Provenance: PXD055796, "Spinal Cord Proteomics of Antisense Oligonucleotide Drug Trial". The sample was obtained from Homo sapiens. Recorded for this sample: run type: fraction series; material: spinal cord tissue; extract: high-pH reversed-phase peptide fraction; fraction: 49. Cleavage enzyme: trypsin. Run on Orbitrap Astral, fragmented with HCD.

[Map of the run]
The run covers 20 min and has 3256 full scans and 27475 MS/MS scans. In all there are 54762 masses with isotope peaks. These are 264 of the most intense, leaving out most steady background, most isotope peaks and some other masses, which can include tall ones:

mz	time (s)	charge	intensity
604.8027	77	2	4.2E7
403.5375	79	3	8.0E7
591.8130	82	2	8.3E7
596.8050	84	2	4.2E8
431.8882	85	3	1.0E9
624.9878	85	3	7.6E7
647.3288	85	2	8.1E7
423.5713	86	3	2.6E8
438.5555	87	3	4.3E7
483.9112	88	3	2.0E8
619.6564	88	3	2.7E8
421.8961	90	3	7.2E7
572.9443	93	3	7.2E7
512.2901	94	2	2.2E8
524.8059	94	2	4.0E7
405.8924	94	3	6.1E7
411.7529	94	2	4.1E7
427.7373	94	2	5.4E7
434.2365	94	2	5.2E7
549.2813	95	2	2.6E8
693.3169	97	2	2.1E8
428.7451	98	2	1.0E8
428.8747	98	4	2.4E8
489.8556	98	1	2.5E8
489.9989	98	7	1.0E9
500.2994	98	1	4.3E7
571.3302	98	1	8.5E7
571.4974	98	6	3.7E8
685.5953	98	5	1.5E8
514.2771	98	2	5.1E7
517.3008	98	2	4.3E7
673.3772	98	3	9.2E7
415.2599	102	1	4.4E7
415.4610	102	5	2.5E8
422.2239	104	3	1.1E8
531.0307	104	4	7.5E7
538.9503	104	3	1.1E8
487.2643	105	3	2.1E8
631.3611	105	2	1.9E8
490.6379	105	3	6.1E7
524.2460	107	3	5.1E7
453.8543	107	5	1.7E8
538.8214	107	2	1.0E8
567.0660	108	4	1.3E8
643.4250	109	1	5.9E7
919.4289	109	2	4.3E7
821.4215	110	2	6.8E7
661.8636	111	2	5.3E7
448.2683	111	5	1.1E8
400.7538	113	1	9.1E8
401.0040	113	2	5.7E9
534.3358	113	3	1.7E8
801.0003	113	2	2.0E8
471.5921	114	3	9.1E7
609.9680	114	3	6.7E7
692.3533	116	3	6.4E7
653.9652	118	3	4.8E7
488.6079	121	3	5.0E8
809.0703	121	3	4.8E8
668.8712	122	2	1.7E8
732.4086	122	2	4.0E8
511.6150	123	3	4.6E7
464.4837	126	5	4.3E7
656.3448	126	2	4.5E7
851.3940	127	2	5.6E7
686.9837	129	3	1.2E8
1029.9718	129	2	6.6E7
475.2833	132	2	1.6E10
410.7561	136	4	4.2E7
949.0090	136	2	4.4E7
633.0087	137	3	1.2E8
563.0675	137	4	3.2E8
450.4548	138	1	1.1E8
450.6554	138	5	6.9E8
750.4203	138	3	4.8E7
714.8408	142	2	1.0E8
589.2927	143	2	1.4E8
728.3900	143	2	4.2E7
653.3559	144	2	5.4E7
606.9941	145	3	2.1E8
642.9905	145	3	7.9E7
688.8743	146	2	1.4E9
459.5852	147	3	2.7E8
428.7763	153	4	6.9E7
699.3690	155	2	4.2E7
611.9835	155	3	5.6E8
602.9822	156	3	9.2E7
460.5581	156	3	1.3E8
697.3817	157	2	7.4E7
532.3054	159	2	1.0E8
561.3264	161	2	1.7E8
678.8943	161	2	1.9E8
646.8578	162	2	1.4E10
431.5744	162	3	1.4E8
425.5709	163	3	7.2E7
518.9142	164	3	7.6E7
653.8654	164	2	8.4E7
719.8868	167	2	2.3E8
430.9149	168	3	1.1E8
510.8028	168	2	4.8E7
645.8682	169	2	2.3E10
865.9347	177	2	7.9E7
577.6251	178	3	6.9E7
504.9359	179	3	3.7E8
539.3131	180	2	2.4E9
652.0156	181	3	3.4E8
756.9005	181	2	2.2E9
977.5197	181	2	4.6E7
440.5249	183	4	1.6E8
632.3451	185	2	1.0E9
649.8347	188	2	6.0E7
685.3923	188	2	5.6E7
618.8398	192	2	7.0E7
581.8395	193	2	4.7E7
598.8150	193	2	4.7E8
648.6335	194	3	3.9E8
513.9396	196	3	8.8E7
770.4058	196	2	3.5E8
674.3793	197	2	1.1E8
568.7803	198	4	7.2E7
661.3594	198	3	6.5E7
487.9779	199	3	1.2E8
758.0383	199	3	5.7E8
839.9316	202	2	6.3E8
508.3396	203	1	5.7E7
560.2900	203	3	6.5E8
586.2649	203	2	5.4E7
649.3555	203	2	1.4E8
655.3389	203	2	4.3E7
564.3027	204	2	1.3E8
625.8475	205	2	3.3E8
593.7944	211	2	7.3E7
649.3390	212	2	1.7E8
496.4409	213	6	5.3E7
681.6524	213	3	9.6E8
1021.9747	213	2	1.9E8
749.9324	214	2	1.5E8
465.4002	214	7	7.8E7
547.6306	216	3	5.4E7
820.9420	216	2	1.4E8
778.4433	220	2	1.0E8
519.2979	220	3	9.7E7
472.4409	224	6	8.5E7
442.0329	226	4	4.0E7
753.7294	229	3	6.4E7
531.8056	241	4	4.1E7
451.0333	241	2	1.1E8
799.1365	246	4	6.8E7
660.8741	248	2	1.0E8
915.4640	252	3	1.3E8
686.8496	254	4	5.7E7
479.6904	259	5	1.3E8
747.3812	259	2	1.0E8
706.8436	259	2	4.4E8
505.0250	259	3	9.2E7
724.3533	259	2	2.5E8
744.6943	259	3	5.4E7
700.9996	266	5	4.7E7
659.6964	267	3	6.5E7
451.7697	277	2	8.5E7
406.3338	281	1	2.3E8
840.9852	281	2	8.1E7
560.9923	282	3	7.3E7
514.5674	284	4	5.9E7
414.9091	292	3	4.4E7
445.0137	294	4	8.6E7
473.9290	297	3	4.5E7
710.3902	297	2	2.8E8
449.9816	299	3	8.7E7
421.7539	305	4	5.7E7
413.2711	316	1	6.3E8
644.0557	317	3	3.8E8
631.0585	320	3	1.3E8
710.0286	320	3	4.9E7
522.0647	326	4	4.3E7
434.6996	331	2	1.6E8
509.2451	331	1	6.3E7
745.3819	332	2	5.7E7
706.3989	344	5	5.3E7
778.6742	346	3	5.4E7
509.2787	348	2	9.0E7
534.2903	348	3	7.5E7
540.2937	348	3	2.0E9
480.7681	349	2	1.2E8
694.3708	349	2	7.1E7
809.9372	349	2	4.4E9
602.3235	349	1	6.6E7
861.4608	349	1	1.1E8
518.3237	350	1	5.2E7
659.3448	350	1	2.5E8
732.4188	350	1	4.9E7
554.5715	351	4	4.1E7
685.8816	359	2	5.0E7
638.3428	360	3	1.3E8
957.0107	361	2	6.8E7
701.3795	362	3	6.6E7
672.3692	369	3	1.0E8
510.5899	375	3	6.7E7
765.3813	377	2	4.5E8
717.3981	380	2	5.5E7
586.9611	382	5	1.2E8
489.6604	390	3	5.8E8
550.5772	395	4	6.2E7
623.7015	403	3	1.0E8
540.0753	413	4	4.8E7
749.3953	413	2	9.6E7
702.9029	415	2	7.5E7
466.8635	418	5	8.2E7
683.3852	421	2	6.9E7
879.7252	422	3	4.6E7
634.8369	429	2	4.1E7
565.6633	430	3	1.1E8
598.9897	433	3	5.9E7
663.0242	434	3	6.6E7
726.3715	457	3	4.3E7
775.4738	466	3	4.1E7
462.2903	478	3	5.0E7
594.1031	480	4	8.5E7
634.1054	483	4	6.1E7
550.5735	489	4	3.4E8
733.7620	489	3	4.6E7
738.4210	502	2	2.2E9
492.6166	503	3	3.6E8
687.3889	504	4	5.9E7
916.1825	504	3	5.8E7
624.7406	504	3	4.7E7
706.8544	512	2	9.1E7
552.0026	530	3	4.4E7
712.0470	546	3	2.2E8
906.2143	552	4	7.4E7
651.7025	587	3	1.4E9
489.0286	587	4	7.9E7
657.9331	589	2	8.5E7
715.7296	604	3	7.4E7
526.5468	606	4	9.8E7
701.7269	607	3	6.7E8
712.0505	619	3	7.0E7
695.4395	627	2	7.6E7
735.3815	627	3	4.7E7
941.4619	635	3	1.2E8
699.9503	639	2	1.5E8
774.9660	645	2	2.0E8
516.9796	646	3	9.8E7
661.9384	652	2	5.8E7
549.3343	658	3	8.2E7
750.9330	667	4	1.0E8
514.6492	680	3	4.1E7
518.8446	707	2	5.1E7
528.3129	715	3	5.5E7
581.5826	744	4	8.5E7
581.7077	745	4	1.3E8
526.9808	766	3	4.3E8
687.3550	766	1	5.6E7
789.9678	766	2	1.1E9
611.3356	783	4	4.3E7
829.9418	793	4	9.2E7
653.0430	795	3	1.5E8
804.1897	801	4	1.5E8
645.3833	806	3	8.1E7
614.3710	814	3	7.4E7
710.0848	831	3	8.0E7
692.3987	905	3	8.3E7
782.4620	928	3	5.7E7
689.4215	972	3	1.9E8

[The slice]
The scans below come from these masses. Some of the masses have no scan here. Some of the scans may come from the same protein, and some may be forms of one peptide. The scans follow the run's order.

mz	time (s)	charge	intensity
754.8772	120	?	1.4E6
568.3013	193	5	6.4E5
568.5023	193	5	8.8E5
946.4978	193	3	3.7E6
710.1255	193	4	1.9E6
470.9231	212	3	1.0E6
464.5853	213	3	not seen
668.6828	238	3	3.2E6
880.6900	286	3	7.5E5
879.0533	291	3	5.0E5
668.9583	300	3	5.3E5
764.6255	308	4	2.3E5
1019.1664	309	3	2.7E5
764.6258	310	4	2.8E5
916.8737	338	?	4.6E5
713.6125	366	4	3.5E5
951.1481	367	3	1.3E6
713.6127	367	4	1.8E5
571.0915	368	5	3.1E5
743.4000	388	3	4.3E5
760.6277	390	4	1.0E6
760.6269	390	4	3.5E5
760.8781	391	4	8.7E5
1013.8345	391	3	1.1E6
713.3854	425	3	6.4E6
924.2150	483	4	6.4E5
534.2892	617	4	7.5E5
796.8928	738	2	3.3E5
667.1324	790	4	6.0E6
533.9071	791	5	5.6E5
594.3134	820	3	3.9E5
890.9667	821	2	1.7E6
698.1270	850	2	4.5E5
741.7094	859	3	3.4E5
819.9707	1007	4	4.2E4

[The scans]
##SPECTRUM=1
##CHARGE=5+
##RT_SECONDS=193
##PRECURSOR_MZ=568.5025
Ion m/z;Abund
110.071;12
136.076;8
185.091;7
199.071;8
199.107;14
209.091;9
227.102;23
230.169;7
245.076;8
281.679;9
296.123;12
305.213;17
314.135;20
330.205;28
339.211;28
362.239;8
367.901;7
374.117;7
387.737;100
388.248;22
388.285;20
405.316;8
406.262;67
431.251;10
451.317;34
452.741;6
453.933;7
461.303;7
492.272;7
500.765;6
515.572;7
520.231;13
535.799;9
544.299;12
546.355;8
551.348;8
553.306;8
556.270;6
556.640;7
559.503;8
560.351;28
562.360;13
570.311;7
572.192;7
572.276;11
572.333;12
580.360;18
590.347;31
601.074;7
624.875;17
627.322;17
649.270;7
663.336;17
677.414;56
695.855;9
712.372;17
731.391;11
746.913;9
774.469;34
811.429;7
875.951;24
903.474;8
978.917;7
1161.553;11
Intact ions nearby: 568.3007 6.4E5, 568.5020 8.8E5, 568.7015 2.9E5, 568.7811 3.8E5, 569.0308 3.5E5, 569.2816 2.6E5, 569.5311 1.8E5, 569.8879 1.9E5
Peptide candidates:
1. (tmtpro)-TPSPK(tmtpro)EEDEEPESPPEK(tmtpro) as its M+1 isotope (very high, 99%)
Annotated peaks: 451.317 is y1, 580.360 is y2, 677.414 is y3, 339.211 is y3 2+, 774.469 is y4, 387.737 is y4 2+, 431.251 is y5 2+, 544.299 is y7 2+, 406.262 is b1, 590.347 is b3, 560.351 is b5 2+, 624.875 is b6 2+, 746.913 is b8 2+, 811.429 is b9 2+, 875.951 is b10 2+, 281.679 is y2-H2O 2+, 330.205 is y3-H2O 2+, 572.333 is b3-H2O, 551.348 is b5-H2O 2+, 185.091 is internal-PS, 199.107 is internal-EP-CO, 209.091 is internal-EP-H2O, 227.102 is internal-EP, 245.076 is internal-ED, 296.123 is internal-PES-H2O, 314.135 is internal-PES, 374.117 is internal-EED, 903.474 is internal-PK(tmtpro)EED, 305.213 is tag ion

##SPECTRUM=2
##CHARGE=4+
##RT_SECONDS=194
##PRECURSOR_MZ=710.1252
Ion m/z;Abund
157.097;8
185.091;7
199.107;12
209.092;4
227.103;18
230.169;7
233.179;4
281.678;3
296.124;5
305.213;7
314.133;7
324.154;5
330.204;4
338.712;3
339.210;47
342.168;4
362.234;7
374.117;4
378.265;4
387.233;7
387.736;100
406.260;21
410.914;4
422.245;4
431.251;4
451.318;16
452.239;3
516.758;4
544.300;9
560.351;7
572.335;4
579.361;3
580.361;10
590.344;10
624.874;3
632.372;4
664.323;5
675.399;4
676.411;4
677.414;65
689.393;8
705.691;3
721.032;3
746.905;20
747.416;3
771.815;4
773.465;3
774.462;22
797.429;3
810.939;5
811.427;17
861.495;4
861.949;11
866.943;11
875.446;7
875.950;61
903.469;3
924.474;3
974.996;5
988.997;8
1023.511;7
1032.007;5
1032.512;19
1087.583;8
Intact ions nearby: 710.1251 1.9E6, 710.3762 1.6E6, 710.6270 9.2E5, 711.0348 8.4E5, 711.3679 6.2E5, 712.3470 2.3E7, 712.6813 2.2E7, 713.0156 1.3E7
Peptide candidates:
1. (tmtpro)-TPSPK(tmtpro)EEDEEPESPPEK(tmtpro) (very high, 99%)
Annotated peaks: 451.318 is y1, 580.361 is y2, 677.414 is y3, 339.210 is y3 2+, 774.462 is y4, 387.736 is y4 2+, 861.495 is y5, 431.251 is y5 2+, 1087.583 is y7, 544.300 is y7 2+, 406.260 is b1, 590.344 is b3, 560.351 is b5 2+, 624.874 is b6 2+, 689.393 is b7 2+, 746.905 is b8 2+, 811.427 is b9 2+, 875.950 is b10 2+, 924.474 is b11 2+, 988.997 is b12 2+, 1032.512 is b13 2+, 281.678 is y2-H2O 2+, 330.204 is y3-H2O 2+, 422.245 is y5-H2O 2+, 572.335 is b3-H2O, 866.943 is b10-H2O 2+, 1023.511 is b13-H2O 2+, 378.265 is a1, 157.097 is internal-PS-CO, 185.091 is internal-PS, 199.107 is internal-EP-CO, 209.092 is internal-EP-H2O, 227.103 is internal-EP, 296.124 is internal-PES-H2O, 314.133 is internal-PES, 324.154 is internal-PPE, 374.117 is internal-EED, 903.469 is internal-PK(tmtpro)EED, 305.213 is tag ion

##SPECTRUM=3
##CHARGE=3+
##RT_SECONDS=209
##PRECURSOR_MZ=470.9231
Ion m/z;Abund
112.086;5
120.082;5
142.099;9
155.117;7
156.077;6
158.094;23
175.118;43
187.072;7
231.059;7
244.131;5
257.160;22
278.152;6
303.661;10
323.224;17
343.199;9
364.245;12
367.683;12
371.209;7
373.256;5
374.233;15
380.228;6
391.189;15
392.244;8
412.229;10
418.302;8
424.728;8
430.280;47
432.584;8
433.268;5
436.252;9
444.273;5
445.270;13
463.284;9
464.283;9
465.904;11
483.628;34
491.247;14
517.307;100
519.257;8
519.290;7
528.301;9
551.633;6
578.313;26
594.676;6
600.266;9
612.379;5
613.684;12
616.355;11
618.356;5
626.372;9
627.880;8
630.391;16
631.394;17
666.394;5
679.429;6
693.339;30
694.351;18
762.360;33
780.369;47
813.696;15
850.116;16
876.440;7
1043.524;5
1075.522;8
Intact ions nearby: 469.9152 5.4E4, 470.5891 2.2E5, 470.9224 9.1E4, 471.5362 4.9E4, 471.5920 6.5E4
Peptide candidates:
1. (tmtpro)-SADDSLSGVVR as its M+1 isotope (very high, 99%)
Annotated peaks: 175.118 is y1, 373.256 is y3, 430.280 is y4, 517.307 is y5, 630.391 is y6, 392.244 is b1, 463.284 is b2, 578.313 is b3, 693.339 is b4, 780.369 is b5, 158.094 is y1-NH3, 257.160 is y2-NH3, 612.379 is y6-H2O, 445.270 is b2-H2O, 762.360 is b5-H2O, 364.245 is a1, 187.072 is internal-AD, 231.059 is internal-DD, 244.131 is internal-SGV, 343.199 is internal-SGVV, 112.086 is R-NH3 immonium, 631.394 is y6 13C

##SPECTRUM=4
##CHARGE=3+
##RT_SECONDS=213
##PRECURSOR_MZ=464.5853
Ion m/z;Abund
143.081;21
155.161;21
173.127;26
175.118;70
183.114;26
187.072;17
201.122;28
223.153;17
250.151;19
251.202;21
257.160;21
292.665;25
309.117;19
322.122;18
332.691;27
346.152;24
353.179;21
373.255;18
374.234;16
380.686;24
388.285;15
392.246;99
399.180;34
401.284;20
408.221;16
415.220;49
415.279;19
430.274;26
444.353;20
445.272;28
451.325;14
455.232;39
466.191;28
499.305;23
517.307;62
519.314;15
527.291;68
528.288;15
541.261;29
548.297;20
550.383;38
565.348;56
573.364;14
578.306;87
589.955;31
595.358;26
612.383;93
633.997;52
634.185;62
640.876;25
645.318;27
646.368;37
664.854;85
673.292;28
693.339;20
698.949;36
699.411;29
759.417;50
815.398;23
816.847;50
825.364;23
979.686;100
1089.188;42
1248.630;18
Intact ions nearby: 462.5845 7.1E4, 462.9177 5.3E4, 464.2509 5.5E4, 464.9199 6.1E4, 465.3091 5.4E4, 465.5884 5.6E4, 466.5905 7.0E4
Peptide candidates:
1. (tmtpro)-SADDSLS(-h2o)GVVR (low, 45%)
2. (tmtpro)-SADDS(-h2o)LSGVVR (very low, 25%)
Annotated peaks under the best match: 175.118 is y1, 373.255 is y3, 430.274 is y4, 499.305 is y5, 250.151 is y5 2+, 612.383 is y6, 699.411 is y7, 392.246 is b1, 578.306 is b3, 693.339 is b4, 257.160 is y2-NH3, 595.358 is y6-NH3, 445.272 is b2-H2O

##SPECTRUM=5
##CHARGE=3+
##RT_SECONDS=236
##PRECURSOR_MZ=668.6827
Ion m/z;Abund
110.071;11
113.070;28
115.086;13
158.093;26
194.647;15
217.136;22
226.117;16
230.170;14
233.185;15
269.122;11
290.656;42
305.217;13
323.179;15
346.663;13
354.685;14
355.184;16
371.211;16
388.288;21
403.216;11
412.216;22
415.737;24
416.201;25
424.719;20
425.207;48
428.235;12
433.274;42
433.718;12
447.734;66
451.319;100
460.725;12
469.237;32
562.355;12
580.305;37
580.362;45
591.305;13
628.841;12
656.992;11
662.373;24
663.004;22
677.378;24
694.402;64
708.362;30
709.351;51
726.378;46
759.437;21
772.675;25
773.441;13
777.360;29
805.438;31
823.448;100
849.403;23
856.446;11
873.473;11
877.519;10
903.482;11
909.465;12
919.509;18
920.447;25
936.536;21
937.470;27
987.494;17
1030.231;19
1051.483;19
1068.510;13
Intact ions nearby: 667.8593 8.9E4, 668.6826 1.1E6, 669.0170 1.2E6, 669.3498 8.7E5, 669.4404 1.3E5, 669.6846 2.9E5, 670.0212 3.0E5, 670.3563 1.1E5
Peptide candidates:
1. (tmtpro)-QM(ox)ER(cit)AMLENEK(tmtpro) (high, 90%)
Annotated peaks: 451.319 is y1, 580.362 is y2, 694.402 is y3, 823.448 is y4, 936.536 is y5, 433.274 is b1, 580.305 is b2, 709.351 is b3, 433.718 is b4 2+, 937.470 is b5, 469.237 is b5 2+, 1068.510 is b6, 591.305 is b7 2+, 777.360 is b10 2+, 562.355 is y2-H2O, 677.378 is y3-NH3, 805.438 is y4-H2O, 403.216 is y4-H2O 2+, 919.509 is y5-NH3, 849.403 is b4-NH3, 424.719 is b4-H2O 2+, 425.207 is b4-NH3 2+, 873.473 is b5-CH4SO, 920.447 is b5-NH3, 460.725 is b5-NH3 2+, 1051.483 is b6-NH3, 663.004 is p-NH3 3+

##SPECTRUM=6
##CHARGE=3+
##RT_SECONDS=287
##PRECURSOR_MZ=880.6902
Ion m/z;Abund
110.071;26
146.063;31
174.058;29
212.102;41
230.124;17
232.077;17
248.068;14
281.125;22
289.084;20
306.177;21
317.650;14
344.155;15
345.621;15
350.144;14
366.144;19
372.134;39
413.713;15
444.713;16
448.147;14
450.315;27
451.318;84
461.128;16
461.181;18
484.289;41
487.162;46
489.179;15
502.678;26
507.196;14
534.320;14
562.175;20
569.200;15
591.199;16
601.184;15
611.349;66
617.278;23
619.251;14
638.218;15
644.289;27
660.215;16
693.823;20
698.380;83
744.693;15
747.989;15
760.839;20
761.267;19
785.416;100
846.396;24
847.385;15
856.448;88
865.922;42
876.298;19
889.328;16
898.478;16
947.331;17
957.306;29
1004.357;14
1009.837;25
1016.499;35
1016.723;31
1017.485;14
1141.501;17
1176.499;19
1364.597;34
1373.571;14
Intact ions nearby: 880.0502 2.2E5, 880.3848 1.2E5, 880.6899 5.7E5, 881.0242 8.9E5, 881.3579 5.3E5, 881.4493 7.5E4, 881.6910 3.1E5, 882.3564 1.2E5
Peptide candidates:
1. (ac)-MDPNC(cam)SC(cam)AAAGVSC(cam)TC(cam)ASSC(cam)K(tmtpro) (very high, 99%)
Annotated peaks: 451.318 is y1, 611.349 is y2, 306.177 is y2 2+, 698.380 is y3, 785.416 is y4, 856.448 is y5, 1016.499 is y6, 1364.597 is y9, 760.839 is y11 2+, 1176.499 is y19 2+, 174.058 is b1, 289.084 is b2, 660.215 is b5, 146.063 is a1, 372.134 is internal-PNC(cam), 487.162 is internal-DPNC(cam)

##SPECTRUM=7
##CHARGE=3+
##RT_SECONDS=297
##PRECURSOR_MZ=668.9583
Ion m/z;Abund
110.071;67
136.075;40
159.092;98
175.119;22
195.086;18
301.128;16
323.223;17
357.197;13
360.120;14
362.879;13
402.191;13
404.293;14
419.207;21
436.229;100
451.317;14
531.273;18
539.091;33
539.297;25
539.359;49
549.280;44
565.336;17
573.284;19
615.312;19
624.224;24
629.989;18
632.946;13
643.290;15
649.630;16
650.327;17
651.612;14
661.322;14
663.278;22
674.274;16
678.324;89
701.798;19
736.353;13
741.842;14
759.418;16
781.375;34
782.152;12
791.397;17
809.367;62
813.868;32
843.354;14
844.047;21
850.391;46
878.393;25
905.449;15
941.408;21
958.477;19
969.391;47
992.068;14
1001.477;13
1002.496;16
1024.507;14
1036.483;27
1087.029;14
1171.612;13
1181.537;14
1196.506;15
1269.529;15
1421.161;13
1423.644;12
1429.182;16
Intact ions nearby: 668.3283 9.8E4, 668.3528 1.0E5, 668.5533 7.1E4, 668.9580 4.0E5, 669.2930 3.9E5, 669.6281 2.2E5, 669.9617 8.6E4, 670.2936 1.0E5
Peptide candidates:
1. (tmtpro)-EDEMC(cam)WNYHGGFR (very high, 99%)
Annotated peaks: 175.119 is y1, 436.229 is y4, 573.284 is y5, 736.353 is y6, 850.391 is y7, 1036.483 is y8, 1196.506 is y9, 549.280 is b2, 678.324 is b3, 809.367 is b4, 969.391 is b5, 1269.529 is b7, 419.207 is y4-NH3, 531.273 is b2-H2O, 650.327 is a3, 781.375 is a4, 663.278 is p-NH3 3+, 195.086 is internal-HG, 301.128 is internal-WN, 624.224 is internal-C(cam)WNY, 110.071 is H immonium, 136.075 is Y immonium, 159.092 is W immonium

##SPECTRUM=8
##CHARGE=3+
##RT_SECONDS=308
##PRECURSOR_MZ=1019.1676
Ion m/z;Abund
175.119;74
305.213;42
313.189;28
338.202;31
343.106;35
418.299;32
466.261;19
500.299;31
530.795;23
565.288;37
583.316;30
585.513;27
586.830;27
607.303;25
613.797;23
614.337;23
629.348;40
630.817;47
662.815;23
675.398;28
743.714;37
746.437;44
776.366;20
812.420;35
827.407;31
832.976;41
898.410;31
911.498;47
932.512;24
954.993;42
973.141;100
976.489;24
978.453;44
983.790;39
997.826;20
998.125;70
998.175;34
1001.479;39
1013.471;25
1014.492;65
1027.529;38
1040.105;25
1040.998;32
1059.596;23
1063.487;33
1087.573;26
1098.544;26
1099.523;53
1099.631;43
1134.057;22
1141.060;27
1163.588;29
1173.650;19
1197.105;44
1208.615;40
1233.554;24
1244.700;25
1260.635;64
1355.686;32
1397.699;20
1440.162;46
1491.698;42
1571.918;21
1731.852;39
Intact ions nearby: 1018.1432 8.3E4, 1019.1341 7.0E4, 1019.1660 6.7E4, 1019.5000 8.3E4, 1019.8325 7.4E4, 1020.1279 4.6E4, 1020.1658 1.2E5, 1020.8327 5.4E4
Peptide candidates:
1. (tmtpro)-LQEANAQLAEQAC(cam)PHDVEM(ox)TPVQR (high, 90%)
Annotated peaks: 175.119 is y1, 662.815 is y11 2+, 418.299 is b1, 675.398 is b3, 746.437 is b4, 1059.596 is b7, 1731.852 is b13, 1040.998 is b16 2+, 583.316 is y5-NH3, 812.420 is y7-CH4SO, 911.498 is y8-CH4SO, 1260.635 is y11-CH4SO, 630.817 is y11-CH4SO 2+, 1491.698 is y13-CH4SO, 1355.686 is b10-NH3, 305.213 is tag ion

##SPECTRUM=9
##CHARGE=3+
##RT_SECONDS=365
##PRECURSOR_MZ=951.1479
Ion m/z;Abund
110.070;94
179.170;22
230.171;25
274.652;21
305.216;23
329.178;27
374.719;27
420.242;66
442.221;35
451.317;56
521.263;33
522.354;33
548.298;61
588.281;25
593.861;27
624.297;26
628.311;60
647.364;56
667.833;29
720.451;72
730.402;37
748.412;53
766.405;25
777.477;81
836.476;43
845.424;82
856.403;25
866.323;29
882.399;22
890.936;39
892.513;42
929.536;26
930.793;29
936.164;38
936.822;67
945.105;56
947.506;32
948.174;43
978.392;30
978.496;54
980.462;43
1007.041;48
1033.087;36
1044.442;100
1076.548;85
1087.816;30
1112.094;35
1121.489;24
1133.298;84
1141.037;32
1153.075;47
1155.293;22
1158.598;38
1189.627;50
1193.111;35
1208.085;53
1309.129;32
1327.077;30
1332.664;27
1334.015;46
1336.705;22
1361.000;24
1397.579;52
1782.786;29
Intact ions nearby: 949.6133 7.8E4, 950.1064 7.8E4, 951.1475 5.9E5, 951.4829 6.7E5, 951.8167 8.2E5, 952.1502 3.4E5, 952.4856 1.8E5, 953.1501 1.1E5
Peptide candidates:
1. (tmtpro)-DQVTAQEIFQDNHEDGPTAK(tmtpro) (very high, 99%)
Annotated peaks: 451.317 is y1, 522.354 is y2, 720.451 is y4, 777.477 is y5, 892.513 is y6, 1158.598 is y8, 420.242 is b1, 548.298 is b2, 647.364 is b3, 748.412 is b4, 947.506 is b6, 1076.548 is b7, 1189.627 is b8, 1336.705 is b9, 980.462 is b14 2+, 628.311 is y9-NH3 2+, 1208.085 is y19-NH3 2+, 730.402 is b4-H2O, 329.178 is internal-QVT, 110.070 is H immonium

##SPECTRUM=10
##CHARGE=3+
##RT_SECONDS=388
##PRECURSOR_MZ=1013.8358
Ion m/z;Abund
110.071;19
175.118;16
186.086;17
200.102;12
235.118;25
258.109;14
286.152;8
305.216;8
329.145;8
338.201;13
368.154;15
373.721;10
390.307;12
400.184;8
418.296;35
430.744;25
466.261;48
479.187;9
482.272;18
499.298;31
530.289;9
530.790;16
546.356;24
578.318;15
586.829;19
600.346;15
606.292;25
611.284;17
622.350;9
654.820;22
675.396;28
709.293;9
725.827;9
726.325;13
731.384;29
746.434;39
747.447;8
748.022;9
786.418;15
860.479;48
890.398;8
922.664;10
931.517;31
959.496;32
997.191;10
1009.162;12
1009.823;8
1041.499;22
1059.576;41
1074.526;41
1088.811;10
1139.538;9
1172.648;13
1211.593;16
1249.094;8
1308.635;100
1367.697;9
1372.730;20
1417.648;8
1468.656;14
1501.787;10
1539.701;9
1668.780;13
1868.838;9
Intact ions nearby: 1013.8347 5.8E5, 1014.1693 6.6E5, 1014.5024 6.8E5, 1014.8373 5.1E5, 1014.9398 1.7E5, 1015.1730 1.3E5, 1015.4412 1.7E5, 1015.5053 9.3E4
Compared with scan 8, this peptide measures about 16.00 Da lighter. Shared peaks include that scan's b1, b3, b4, b7 and y1. Moved by the same mass, divided by the ion's charge: that scan's y11 2+ to 654.820.
Peptide candidates:
1. (tmtpro)-LQEANAQLAEQAC(cam)PHDVEMTPVQR (very high, 99%)
Annotated peaks: 175.118 is y1, 499.298 is y4, 600.346 is y5, 731.384 is y6, 959.496 is y8, 1074.526 is y9, 1211.593 is y10, 606.292 is y10 2+, 1308.635 is y11, 654.820 is y11 2+, 1468.656 is y12, 1539.701 is y13, 418.296 is b1, 546.356 is b2, 675.396 is b3, 746.434 is b4, 860.479 is b5, 931.517 is b6, 1059.576 is b7, 1172.648 is b8, 1372.730 is b10, 286.152 is y2-NH3, 482.272 is y4-NH3, 725.827 is y12-H2O 2+, 726.325 is y12-NH3 2+, 890.398 is y15-NH3 2+, 390.307 is a1, 186.086 is internal-AN, 200.102 is internal-AQ, 235.118 is internal-PH, 258.109 is internal-QE, 329.145 is internal-QEA, 400.184 is internal-AEQA, 709.293 is internal-PHDVEM, 110.071 is H immonium, 305.216 is tag ion

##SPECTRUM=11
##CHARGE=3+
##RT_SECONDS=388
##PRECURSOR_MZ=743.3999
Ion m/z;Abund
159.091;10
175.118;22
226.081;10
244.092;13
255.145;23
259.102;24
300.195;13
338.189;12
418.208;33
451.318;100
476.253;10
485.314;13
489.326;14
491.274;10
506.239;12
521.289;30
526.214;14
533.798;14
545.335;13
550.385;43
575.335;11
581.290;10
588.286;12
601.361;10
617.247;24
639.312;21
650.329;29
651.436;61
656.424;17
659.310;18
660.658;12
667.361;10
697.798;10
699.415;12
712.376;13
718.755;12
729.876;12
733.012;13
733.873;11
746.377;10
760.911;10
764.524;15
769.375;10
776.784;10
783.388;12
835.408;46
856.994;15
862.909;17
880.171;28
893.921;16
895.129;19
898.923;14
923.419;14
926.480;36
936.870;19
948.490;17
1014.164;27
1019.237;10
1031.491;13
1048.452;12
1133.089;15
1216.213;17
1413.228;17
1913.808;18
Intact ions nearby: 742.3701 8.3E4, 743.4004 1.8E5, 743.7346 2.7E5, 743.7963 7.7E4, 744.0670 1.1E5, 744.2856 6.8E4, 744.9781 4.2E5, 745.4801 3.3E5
Peptide candidates:
1. (tmtpro)-TDENALSGNEELTVK(tmtpro) (very high, 99%)
Annotated peaks: 451.318 is y1, 550.385 is y2, 651.436 is y3, 764.524 is y4, 521.289 is b2, 650.329 is b3, 835.408 is b5, 948.490 is b6, 259.102 is internal-SGN

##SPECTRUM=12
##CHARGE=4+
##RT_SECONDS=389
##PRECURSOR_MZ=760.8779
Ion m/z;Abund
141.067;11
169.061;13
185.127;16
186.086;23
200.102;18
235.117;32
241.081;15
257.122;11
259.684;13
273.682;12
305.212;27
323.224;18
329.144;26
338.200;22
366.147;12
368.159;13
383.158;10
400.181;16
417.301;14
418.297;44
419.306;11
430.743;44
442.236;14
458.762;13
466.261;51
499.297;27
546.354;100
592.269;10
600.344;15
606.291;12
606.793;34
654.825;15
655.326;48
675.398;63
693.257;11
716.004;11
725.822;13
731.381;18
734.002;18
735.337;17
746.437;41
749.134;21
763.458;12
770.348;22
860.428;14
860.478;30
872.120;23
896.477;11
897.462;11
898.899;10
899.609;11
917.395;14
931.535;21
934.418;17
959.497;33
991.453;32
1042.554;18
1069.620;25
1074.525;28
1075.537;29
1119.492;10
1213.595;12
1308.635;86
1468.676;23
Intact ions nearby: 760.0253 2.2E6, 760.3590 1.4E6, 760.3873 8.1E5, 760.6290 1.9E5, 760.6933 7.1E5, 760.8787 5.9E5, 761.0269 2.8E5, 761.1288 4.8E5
Peptide candidates:
1. (tmtpro)-LQEANAQLAEQAC(cam)PHDVEMTPVQR as its M+1 isotope (very high, 99%)
Annotated peaks: 499.297 is y4, 600.344 is y5, 731.381 is y6, 860.428 is y7, 959.497 is y8, 1074.525 is y9, 606.291 is y10 2+, 1308.635 is y11, 654.825 is y11 2+, 1468.676 is y12, 770.348 is y13 2+, 898.899 is y15 2+, 934.418 is y16 2+, 418.297 is b1, 546.354 is b2, 675.398 is b3, 746.437 is b4, 860.478 is b5, 725.822 is y12-H2O 2+, 1042.554 is b7-NH3, 185.127 is internal-LA, 186.086 is internal-AN, 200.102 is internal-AQ, 235.117 is internal-PH, 257.122 is internal-ANA, 329.144 is internal-QEA, 400.181 is internal-AEQA, 305.212 is tag ion, 606.793 is y10 2+ 13C, 655.326 is y11 2+ 13C, 1075.537 is y9 13C

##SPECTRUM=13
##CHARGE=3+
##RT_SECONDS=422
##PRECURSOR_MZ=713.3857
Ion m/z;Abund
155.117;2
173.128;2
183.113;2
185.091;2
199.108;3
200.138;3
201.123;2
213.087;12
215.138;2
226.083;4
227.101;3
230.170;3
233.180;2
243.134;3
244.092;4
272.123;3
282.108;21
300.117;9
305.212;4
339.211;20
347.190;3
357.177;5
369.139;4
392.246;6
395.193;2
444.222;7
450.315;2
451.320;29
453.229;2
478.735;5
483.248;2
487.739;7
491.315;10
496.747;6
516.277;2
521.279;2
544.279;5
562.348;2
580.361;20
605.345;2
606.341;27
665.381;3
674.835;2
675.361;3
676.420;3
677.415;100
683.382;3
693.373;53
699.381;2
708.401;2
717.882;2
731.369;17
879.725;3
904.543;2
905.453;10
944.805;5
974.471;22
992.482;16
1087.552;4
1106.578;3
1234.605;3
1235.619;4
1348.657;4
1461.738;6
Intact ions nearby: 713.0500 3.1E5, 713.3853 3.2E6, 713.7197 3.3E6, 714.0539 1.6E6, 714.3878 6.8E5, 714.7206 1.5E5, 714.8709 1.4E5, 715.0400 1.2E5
Peptide candidates:
1. (tmtpro)-SVDSPDSLENIPEK(tmtpro) (very high, 99%)
Annotated peaks: 451.320 is y1, 580.361 is y2, 677.415 is y3, 339.211 is y3 2+, 904.543 is y5, 392.246 is b1, 491.315 is b2, 606.341 is b3, 693.373 is b4, 905.453 is b6, 992.482 is b7, 1234.605 is b9, 1348.657 is b10, 1461.738 is b11, 562.348 is y2-H2O, 675.361 is b4-H2O, 974.471 is b7-H2O, 1087.552 is b8-H2O, 665.381 is a4, 173.128 is internal-SL-CO, 183.113 is internal-SL-H2O, 185.091 is internal-SP, 199.108 is internal-PE-CO, 201.123 is internal-SL, 213.087 is internal-PD, 215.138 is internal-LE-CO, 226.083 is internal-EN-H2O, 227.101 is internal-PE, 243.134 is internal-LE, 244.092 is internal-EN, 282.108 is internal-DSP-H2O, 300.117 is internal-DSP, 357.177 is internal-LEN, 305.212 is tag ion, 1235.619 is b9 13C

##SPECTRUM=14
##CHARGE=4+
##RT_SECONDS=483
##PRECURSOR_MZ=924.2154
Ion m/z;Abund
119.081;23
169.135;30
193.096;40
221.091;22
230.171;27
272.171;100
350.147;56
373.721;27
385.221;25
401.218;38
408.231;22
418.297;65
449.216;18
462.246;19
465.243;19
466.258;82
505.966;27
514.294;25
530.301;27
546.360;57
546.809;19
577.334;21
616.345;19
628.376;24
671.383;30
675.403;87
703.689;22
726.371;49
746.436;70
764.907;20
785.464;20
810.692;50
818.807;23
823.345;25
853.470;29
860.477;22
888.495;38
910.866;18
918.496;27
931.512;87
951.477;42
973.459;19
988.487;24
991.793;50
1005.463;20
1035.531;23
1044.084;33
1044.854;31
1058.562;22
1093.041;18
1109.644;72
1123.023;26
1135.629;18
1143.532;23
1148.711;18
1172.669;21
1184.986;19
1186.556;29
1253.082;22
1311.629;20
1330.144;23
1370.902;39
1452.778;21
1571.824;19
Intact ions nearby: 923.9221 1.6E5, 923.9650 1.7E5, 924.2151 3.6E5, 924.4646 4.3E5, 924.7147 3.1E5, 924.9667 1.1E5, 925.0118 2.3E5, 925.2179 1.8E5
Peptide candidates:
1. (tmtpro)-LQEANAQLAEQAC(cam)PHDVEMTPVQ(deam)RRIEPR as its M+2 isotope (very low, 35%)
2. (tmtpro)-LQEANAQLAEQ(deam)AC(cam)PHDVEMTPVQRRIEPR as its M+2 isotope (very low, 25%)
3. (tmtpro)-LQEANAQLAEQAC(cam)PHDVEMTPVQRRIEPR as its M+3 isotope (very low, 20%)
4. (tmtpro)-LQEANAQ(deam)LAEQAC(cam)PHDVEMTPVQRRIEPR as its M+2 isotope (very low, 5%)
Annotated peaks under the best match: 272.171 is y2, 401.218 is y3, 514.294 is y4, 418.297 is b1, 546.360 is b2, 675.403 is b3, 746.436 is b4, 860.477 is b5, 931.512 is b6, 1172.669 is b8, 1571.824 is b12, 350.147 is internal-PHD, 449.216 is internal-PHDV

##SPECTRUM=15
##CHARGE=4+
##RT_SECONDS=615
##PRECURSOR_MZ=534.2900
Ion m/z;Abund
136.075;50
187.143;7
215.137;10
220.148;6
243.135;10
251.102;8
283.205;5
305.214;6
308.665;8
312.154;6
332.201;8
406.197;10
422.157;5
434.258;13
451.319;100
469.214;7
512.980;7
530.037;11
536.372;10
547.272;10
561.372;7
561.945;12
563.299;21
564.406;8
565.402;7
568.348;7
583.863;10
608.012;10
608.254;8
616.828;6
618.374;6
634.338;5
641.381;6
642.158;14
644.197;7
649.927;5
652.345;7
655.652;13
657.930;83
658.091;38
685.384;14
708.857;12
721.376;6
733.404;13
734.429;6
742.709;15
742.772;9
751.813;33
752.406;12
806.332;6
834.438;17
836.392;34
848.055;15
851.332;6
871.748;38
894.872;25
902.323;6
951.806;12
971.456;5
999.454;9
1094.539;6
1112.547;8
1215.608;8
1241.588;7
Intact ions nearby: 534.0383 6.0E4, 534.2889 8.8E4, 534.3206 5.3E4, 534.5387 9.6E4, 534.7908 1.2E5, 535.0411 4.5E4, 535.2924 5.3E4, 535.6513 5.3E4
Peptide candidates:
1. (tmtpro)-EEASDYLELDTIK(tmtpro) (very high, 99%)
Annotated peaks: 451.319 is y1, 564.406 is y2, 568.348 is y7 2+, 434.258 is b1, 563.299 is b2, 634.338 is b3, 721.376 is b4, 836.392 is b5, 999.454 is b6, 1112.547 is b7, 1241.588 is b8, 1094.539 is b7-H2O, 530.037 is p-NH3 4+, 406.197 is internal-YLE, 136.075 is Y immonium, 305.214 is tag ion

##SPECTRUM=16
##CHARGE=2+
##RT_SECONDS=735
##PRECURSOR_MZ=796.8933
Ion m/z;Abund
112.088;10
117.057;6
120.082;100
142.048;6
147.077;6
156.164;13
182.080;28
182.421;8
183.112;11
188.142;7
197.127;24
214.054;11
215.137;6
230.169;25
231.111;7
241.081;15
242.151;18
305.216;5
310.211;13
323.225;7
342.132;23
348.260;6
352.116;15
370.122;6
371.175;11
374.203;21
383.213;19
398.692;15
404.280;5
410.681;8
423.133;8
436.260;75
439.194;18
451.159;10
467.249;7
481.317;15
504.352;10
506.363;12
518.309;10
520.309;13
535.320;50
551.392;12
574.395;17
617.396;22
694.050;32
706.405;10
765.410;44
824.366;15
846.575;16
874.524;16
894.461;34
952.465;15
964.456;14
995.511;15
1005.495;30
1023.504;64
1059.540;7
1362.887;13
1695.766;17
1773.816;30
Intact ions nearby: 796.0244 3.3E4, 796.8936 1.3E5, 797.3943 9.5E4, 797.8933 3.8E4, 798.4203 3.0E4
Peptide candidates:
1. (tmtpro)-MVTEEEIQFY (very high, 99%)
Annotated peaks: 182.080 is y1, 436.260 is b1, 535.320 is b2, 765.410 is b4, 894.461 is b5, 1023.504 is b6, 439.194 is y3-H2O, 1005.495 is b6-H2O, 120.082 is F immonium, 305.216 is tag ion

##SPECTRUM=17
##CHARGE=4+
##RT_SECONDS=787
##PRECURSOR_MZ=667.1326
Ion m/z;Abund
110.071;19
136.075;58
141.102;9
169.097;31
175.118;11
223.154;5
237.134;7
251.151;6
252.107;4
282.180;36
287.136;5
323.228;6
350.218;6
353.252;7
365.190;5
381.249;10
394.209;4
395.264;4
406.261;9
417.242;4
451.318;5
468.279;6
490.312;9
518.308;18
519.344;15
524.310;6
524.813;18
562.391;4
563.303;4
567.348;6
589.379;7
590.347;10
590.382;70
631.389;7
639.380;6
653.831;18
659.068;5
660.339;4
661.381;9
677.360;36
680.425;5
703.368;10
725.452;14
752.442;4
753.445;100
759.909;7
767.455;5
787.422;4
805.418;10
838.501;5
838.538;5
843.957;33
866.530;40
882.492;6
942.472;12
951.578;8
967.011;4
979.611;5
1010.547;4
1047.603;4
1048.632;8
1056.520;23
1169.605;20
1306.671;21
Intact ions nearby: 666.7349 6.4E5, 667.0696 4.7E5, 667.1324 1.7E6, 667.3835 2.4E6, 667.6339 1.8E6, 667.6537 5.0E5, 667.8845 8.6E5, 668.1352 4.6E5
Peptide candidates:
1. (tmtpro)-TLAYLLPAIVHINHQPYLER (very high, 99%)
Annotated peaks: 175.118 is y1, 417.242 is y3, 677.360 is y5, 805.418 is y6, 942.472 is y7, 1056.520 is y8, 1169.605 is y9, 1306.671 is y10, 653.831 is y10 2+, 703.368 is y11 2+, 759.909 is y12 2+, 843.957 is y14 2+, 406.261 is b1, 519.344 is b2, 590.382 is b3, 753.445 is b4, 866.530 is b5, 979.611 is b6, 287.136 is y2-NH3, 660.339 is y5-NH3, 394.209 is y6-H2O 2+, 562.391 is a3, 725.452 is a4, 838.538 is a5, 141.102 is internal-PA-CO, 169.097 is internal-PA, 223.154 is internal-HI-CO, 237.134 is internal-VH, 251.151 is internal-HI, 252.107 is internal-NH, 282.180 is internal-LPA, 350.218 is internal-IVH, 365.190 is internal-HIN, 381.249 is internal-PAIV, 395.264 is internal-LLPA, 518.308 is internal-PAIVH, 631.389 is internal-PAIVHI, 110.071 is H immonium, 136.075 is Y immonium
Likely co-fragmented peptide: (tmtpro)-YVISAIPPTLGMK(tmtpro), 3+, precursor 666.74. Ions: 451.318 is y1, 567.348 is b2, 639.380 is y3, 680.425 is b3, 767.455 is b4, 838.501 is b5, 951.578 is b6, 1048.632 is b7

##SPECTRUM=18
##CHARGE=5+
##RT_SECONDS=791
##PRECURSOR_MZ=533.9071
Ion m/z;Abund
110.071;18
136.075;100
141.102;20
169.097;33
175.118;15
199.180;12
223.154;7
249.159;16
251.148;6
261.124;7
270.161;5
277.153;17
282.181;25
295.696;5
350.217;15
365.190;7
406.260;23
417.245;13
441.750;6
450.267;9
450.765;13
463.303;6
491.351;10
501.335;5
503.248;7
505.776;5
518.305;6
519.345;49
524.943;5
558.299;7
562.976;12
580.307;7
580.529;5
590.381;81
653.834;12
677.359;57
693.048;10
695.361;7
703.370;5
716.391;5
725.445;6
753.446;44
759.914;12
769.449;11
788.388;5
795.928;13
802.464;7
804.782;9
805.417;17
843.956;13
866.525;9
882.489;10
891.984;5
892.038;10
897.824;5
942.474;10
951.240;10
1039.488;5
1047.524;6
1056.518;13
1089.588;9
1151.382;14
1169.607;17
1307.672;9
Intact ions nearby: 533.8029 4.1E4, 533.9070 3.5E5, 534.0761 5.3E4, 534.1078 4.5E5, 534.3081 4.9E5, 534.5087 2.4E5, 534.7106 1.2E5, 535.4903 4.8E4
Same neutral mass as scan 17, in a different charge state and at about the same time. The peaks in common include scan 17's y6, y7, y8, y9, y10 2+, y11 2+, y12 2+ and y14 2+.
Peptide candidates:
1. (tmtpro)-TLAYLLPAIVHINHQPYLER (very high, 99%)
Annotated peaks: 175.118 is y1, 417.245 is y3, 580.307 is y4, 677.359 is y5, 805.417 is y6, 942.474 is y7, 1056.518 is y8, 1169.607 is y9, 653.834 is y10 2+, 703.370 is y11 2+, 759.914 is y12 2+, 843.956 is y14 2+, 562.976 is y14 3+, 716.391 is y18 3+, 406.260 is b1, 519.345 is b2, 590.381 is b3, 753.446 is b4, 866.525 is b5, 788.388 is y6-NH3, 1039.488 is y8-NH3, 891.984 is y15-NH3 2+, 501.335 is b2-H2O, 491.351 is a2, 725.445 is a4, 141.102 is internal-PA-CO, 169.097 is internal-PA, 223.154 is internal-HI-CO, 249.159 is internal-YL-CO, 251.148 is internal-HI, 261.124 is internal-PY, 277.153 is internal-YL, 282.181 is internal-LPA, 350.217 is internal-IVH, 365.190 is internal-HIN, 463.303 is internal-IVHI, 503.248 is internal-PYLE, 518.305 is internal-PAIVH, 110.071 is H immonium, 136.075 is Y immonium

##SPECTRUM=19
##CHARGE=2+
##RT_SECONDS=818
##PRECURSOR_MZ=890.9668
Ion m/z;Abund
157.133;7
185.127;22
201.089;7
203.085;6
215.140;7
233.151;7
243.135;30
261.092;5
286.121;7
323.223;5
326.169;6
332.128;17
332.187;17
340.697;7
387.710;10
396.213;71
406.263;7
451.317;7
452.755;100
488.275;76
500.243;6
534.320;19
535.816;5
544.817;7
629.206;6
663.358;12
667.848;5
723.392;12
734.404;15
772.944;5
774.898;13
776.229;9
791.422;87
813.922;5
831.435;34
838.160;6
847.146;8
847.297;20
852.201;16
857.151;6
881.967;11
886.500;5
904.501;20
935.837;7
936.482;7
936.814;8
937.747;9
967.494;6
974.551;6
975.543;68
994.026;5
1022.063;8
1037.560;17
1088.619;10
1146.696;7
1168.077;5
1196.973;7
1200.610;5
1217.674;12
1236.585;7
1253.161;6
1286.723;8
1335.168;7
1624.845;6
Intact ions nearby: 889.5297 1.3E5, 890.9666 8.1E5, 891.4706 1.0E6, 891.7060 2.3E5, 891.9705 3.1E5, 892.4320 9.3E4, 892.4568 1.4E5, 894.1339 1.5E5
Peptide candidates:
1. (tmtpro)-TQEQLALEMAELT (very high, 99%)
Annotated peaks: 233.151 is y2, 406.263 is b1, 534.320 is b2, 663.358 is b3, 791.422 is b4, 904.501 is b5, 975.543 is b6, 1088.619 is b7, 1217.674 is b8, 215.140 is y2-H2O, 886.500 is b5-H2O, 881.967 is p-H2O 2+, 332.128 is internal-EMA

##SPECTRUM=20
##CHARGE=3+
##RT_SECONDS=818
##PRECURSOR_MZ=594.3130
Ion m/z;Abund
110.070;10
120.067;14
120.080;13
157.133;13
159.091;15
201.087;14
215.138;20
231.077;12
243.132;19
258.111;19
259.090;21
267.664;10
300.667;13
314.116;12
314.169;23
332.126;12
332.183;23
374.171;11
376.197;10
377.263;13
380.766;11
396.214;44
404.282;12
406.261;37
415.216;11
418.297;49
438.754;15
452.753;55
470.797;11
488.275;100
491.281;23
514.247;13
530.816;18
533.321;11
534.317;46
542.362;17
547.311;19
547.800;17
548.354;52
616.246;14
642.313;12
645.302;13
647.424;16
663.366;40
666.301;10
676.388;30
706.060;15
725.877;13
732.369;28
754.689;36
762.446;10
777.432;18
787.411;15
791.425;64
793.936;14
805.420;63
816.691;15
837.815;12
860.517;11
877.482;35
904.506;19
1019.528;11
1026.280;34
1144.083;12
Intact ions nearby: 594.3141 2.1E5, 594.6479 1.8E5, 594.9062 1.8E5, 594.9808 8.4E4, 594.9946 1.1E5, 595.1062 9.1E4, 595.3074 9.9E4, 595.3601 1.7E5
The same neutral mass as scan 19, at another charge and at about the same time. Shared peaks include scan 19's b1, b2, b3, b4 and b5.
Peptide candidates:
1. (tmtpro)-TQEQLALEMAELT (very high, 99%)
Annotated peaks: 120.067 is y1, 406.261 is b1, 534.317 is b2, 663.366 is b3, 791.425 is b4, 904.506 is b5, 215.138 is y2-H2O, 415.216 is y4-H2O

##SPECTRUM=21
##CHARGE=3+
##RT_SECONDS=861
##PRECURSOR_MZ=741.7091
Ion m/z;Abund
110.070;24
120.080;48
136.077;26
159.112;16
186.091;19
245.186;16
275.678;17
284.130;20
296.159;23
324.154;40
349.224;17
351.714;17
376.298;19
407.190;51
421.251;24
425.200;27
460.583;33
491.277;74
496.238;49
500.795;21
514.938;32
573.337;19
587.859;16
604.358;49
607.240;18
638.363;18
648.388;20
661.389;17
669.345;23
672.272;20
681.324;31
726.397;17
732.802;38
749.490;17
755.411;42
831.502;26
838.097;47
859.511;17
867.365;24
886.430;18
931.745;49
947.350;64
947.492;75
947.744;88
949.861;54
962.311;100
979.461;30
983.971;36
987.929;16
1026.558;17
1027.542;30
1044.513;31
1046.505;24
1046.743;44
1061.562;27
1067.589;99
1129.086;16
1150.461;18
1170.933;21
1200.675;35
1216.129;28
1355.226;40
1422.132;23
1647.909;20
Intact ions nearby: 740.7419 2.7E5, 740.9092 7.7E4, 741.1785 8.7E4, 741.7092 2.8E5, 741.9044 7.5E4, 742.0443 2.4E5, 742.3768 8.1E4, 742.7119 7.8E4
Peptide candidates:
1. (tmtpro)-EGILNDDIYC(cam)PPETAVL (moderate, 70%)
Annotated peaks: 726.397 is y7, 886.430 is y8, 491.277 is b2, 604.358 is b3, 831.502 is b5, 1061.562 is b7, 1044.513 is b7-NH3, 136.077 is Y immonium

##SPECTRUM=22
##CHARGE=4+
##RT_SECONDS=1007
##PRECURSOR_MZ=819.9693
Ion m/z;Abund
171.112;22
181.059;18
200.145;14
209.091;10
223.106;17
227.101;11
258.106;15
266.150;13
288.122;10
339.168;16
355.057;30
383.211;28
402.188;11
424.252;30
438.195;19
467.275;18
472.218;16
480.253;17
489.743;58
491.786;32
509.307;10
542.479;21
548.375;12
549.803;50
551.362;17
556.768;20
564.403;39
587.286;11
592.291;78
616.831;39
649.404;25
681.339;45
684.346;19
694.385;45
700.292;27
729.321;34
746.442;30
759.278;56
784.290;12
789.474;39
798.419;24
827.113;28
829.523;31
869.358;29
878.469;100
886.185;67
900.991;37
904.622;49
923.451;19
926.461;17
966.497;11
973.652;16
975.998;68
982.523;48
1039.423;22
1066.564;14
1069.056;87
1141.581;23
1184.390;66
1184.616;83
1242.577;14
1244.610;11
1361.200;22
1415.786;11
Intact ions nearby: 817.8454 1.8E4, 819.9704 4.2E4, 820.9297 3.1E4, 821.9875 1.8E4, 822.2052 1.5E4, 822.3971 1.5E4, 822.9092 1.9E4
Peptide candidates:
1. (tmtpro)-GFGGAMTDAAALNILALSPPAQNLLLK(tmtpro) as its M+1 isotope (low, 50%)
2. (tmtpro)-GFGGAMTDAAALN(deam)ILALSPPAQNLLLK(tmtpro) (very low, 10%)
Annotated peaks under the best match: 564.403 is y2, 904.622 is y5, 649.404 is y9 2+, 509.307 is b2, 694.385 is b5, 926.461 is b7

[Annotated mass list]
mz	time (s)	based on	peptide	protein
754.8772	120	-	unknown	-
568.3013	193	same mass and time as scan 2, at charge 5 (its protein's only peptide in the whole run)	(tmtpro)-TPSPK(tmtpro)EEDEEPESPPEK(tmtpro)	NUCKS1 (rests on one peptide)
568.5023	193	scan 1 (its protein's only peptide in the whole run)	(tmtpro)-TPSPK(tmtpro)EEDEEPESPPEK(tmtpro) as its M+1 isotope	NUCKS1 (rests on one peptide)
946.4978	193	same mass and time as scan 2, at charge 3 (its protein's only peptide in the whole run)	(tmtpro)-TPSPK(tmtpro)EEDEEPESPPEK(tmtpro)	NUCKS1 (rests on one peptide)
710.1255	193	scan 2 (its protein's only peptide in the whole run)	(tmtpro)-TPSPK(tmtpro)EEDEEPESPPEK(tmtpro)	NUCKS1 (rests on one peptide)
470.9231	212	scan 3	(tmtpro)-SADDSLSGVVR as its M+1 isotope	LLGL1
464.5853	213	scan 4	(tmtpro)-SADDSLS(-h2o)GVVR (only a guess)	LLGL1, if the peptide is right
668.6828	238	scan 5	(tmtpro)-QM(ox)ER(cit)AMLENEK(tmtpro)	MSN
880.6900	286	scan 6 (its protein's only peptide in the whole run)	(ac)-MDPNC(cam)SC(cam)AAAGVSC(cam)TC(cam)ASSC(cam)K(tmtpro)	MT1G (rests on one peptide)
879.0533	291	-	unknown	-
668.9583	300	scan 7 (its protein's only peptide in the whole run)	(tmtpro)-EDEMC(cam)WNYHGGFR	EFEMP1 (rests on one peptide)
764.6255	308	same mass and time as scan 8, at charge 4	(tmtpro)-LQEANAQLAEQAC(cam)PHDVEM(ox)TPVQR	LLGL1
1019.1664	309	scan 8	(tmtpro)-LQEANAQLAEQAC(cam)PHDVEM(ox)TPVQR	LLGL1
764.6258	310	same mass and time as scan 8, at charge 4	(tmtpro)-LQEANAQLAEQAC(cam)PHDVEM(ox)TPVQR	LLGL1
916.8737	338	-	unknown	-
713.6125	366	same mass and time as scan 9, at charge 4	(tmtpro)-DQVTAQEIFQDNHEDGPTAK(tmtpro)	XRCC5
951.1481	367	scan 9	(tmtpro)-DQVTAQEIFQDNHEDGPTAK(tmtpro)	XRCC5
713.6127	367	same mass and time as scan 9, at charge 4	(tmtpro)-DQVTAQEIFQDNHEDGPTAK(tmtpro)	XRCC5
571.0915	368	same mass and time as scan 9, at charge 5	(tmtpro)-DQVTAQEIFQDNHEDGPTAK(tmtpro)	XRCC5
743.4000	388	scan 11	(tmtpro)-TDENALSGNEELTVK(tmtpro)	HSP90B1
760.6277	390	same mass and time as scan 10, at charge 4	(tmtpro)-LQEANAQLAEQAC(cam)PHDVEMTPVQR	LLGL1
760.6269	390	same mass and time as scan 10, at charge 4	(tmtpro)-LQEANAQLAEQAC(cam)PHDVEMTPVQR	LLGL1
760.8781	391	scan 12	(tmtpro)-LQEANAQLAEQAC(cam)PHDVEMTPVQR as its M+1 isotope	LLGL1
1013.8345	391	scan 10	(tmtpro)-LQEANAQLAEQAC(cam)PHDVEMTPVQR	LLGL1
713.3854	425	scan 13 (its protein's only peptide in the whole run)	(tmtpro)-SVDSPDSLENIPEK(tmtpro)	RHOB (rests on one peptide)
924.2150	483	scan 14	(tmtpro)-LQEANAQLAEQAC(cam)PHDVEMTPVQ(deam)RRIEPR as its M+2 isotope (uncertain)	LLGL1
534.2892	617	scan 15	(tmtpro)-EEASDYLELDTIK(tmtpro)	HSP90B1
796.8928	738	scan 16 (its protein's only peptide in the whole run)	(tmtpro)-MVTEEEIQFY	EPHX2 (rests on one peptide)
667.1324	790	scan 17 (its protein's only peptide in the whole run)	(tmtpro)-TLAYLLPAIVHINHQPYLER	DDX17 (rests on one peptide)
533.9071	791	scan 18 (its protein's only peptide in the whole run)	(tmtpro)-TLAYLLPAIVHINHQPYLER	DDX17 (rests on one peptide)
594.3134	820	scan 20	(tmtpro)-TQEQLALEMAELT	MSN
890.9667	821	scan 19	(tmtpro)-TQEQLALEMAELT	MSN
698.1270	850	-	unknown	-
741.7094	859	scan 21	(tmtpro)-EGILNDDIYC(cam)PPETAVL (uncertain)	MSN, if the peptide is right
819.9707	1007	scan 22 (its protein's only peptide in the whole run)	(tmtpro)-GFGGAMTDAAALNILALSPPAQNLLLK(tmtpro) as its M+1 isotope (only a guess)	GBA1, if the peptide is right (rests on one peptide)

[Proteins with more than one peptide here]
- Scans 3, 8, 10, 12 and 14: 3 peptides of Lethal(2) giant larvae protein homolog 1 (LLGL1, Q15334). These scans cover residues 685-724 of its 1064 residues. Scan 4 may belong here too.
- Scans 5, 19 and 20: 2 peptides of Moesin (MSN, P26038). These scans cover residues 317-327 and 413-425 of its 577 residues. Scan 21 may belong here too.
- Scans 11 and 15: 2 peptides of Endoplasmin (HSP90B1, P14625). These scans cover residues 121-135 and 253-265 of its 803 residues.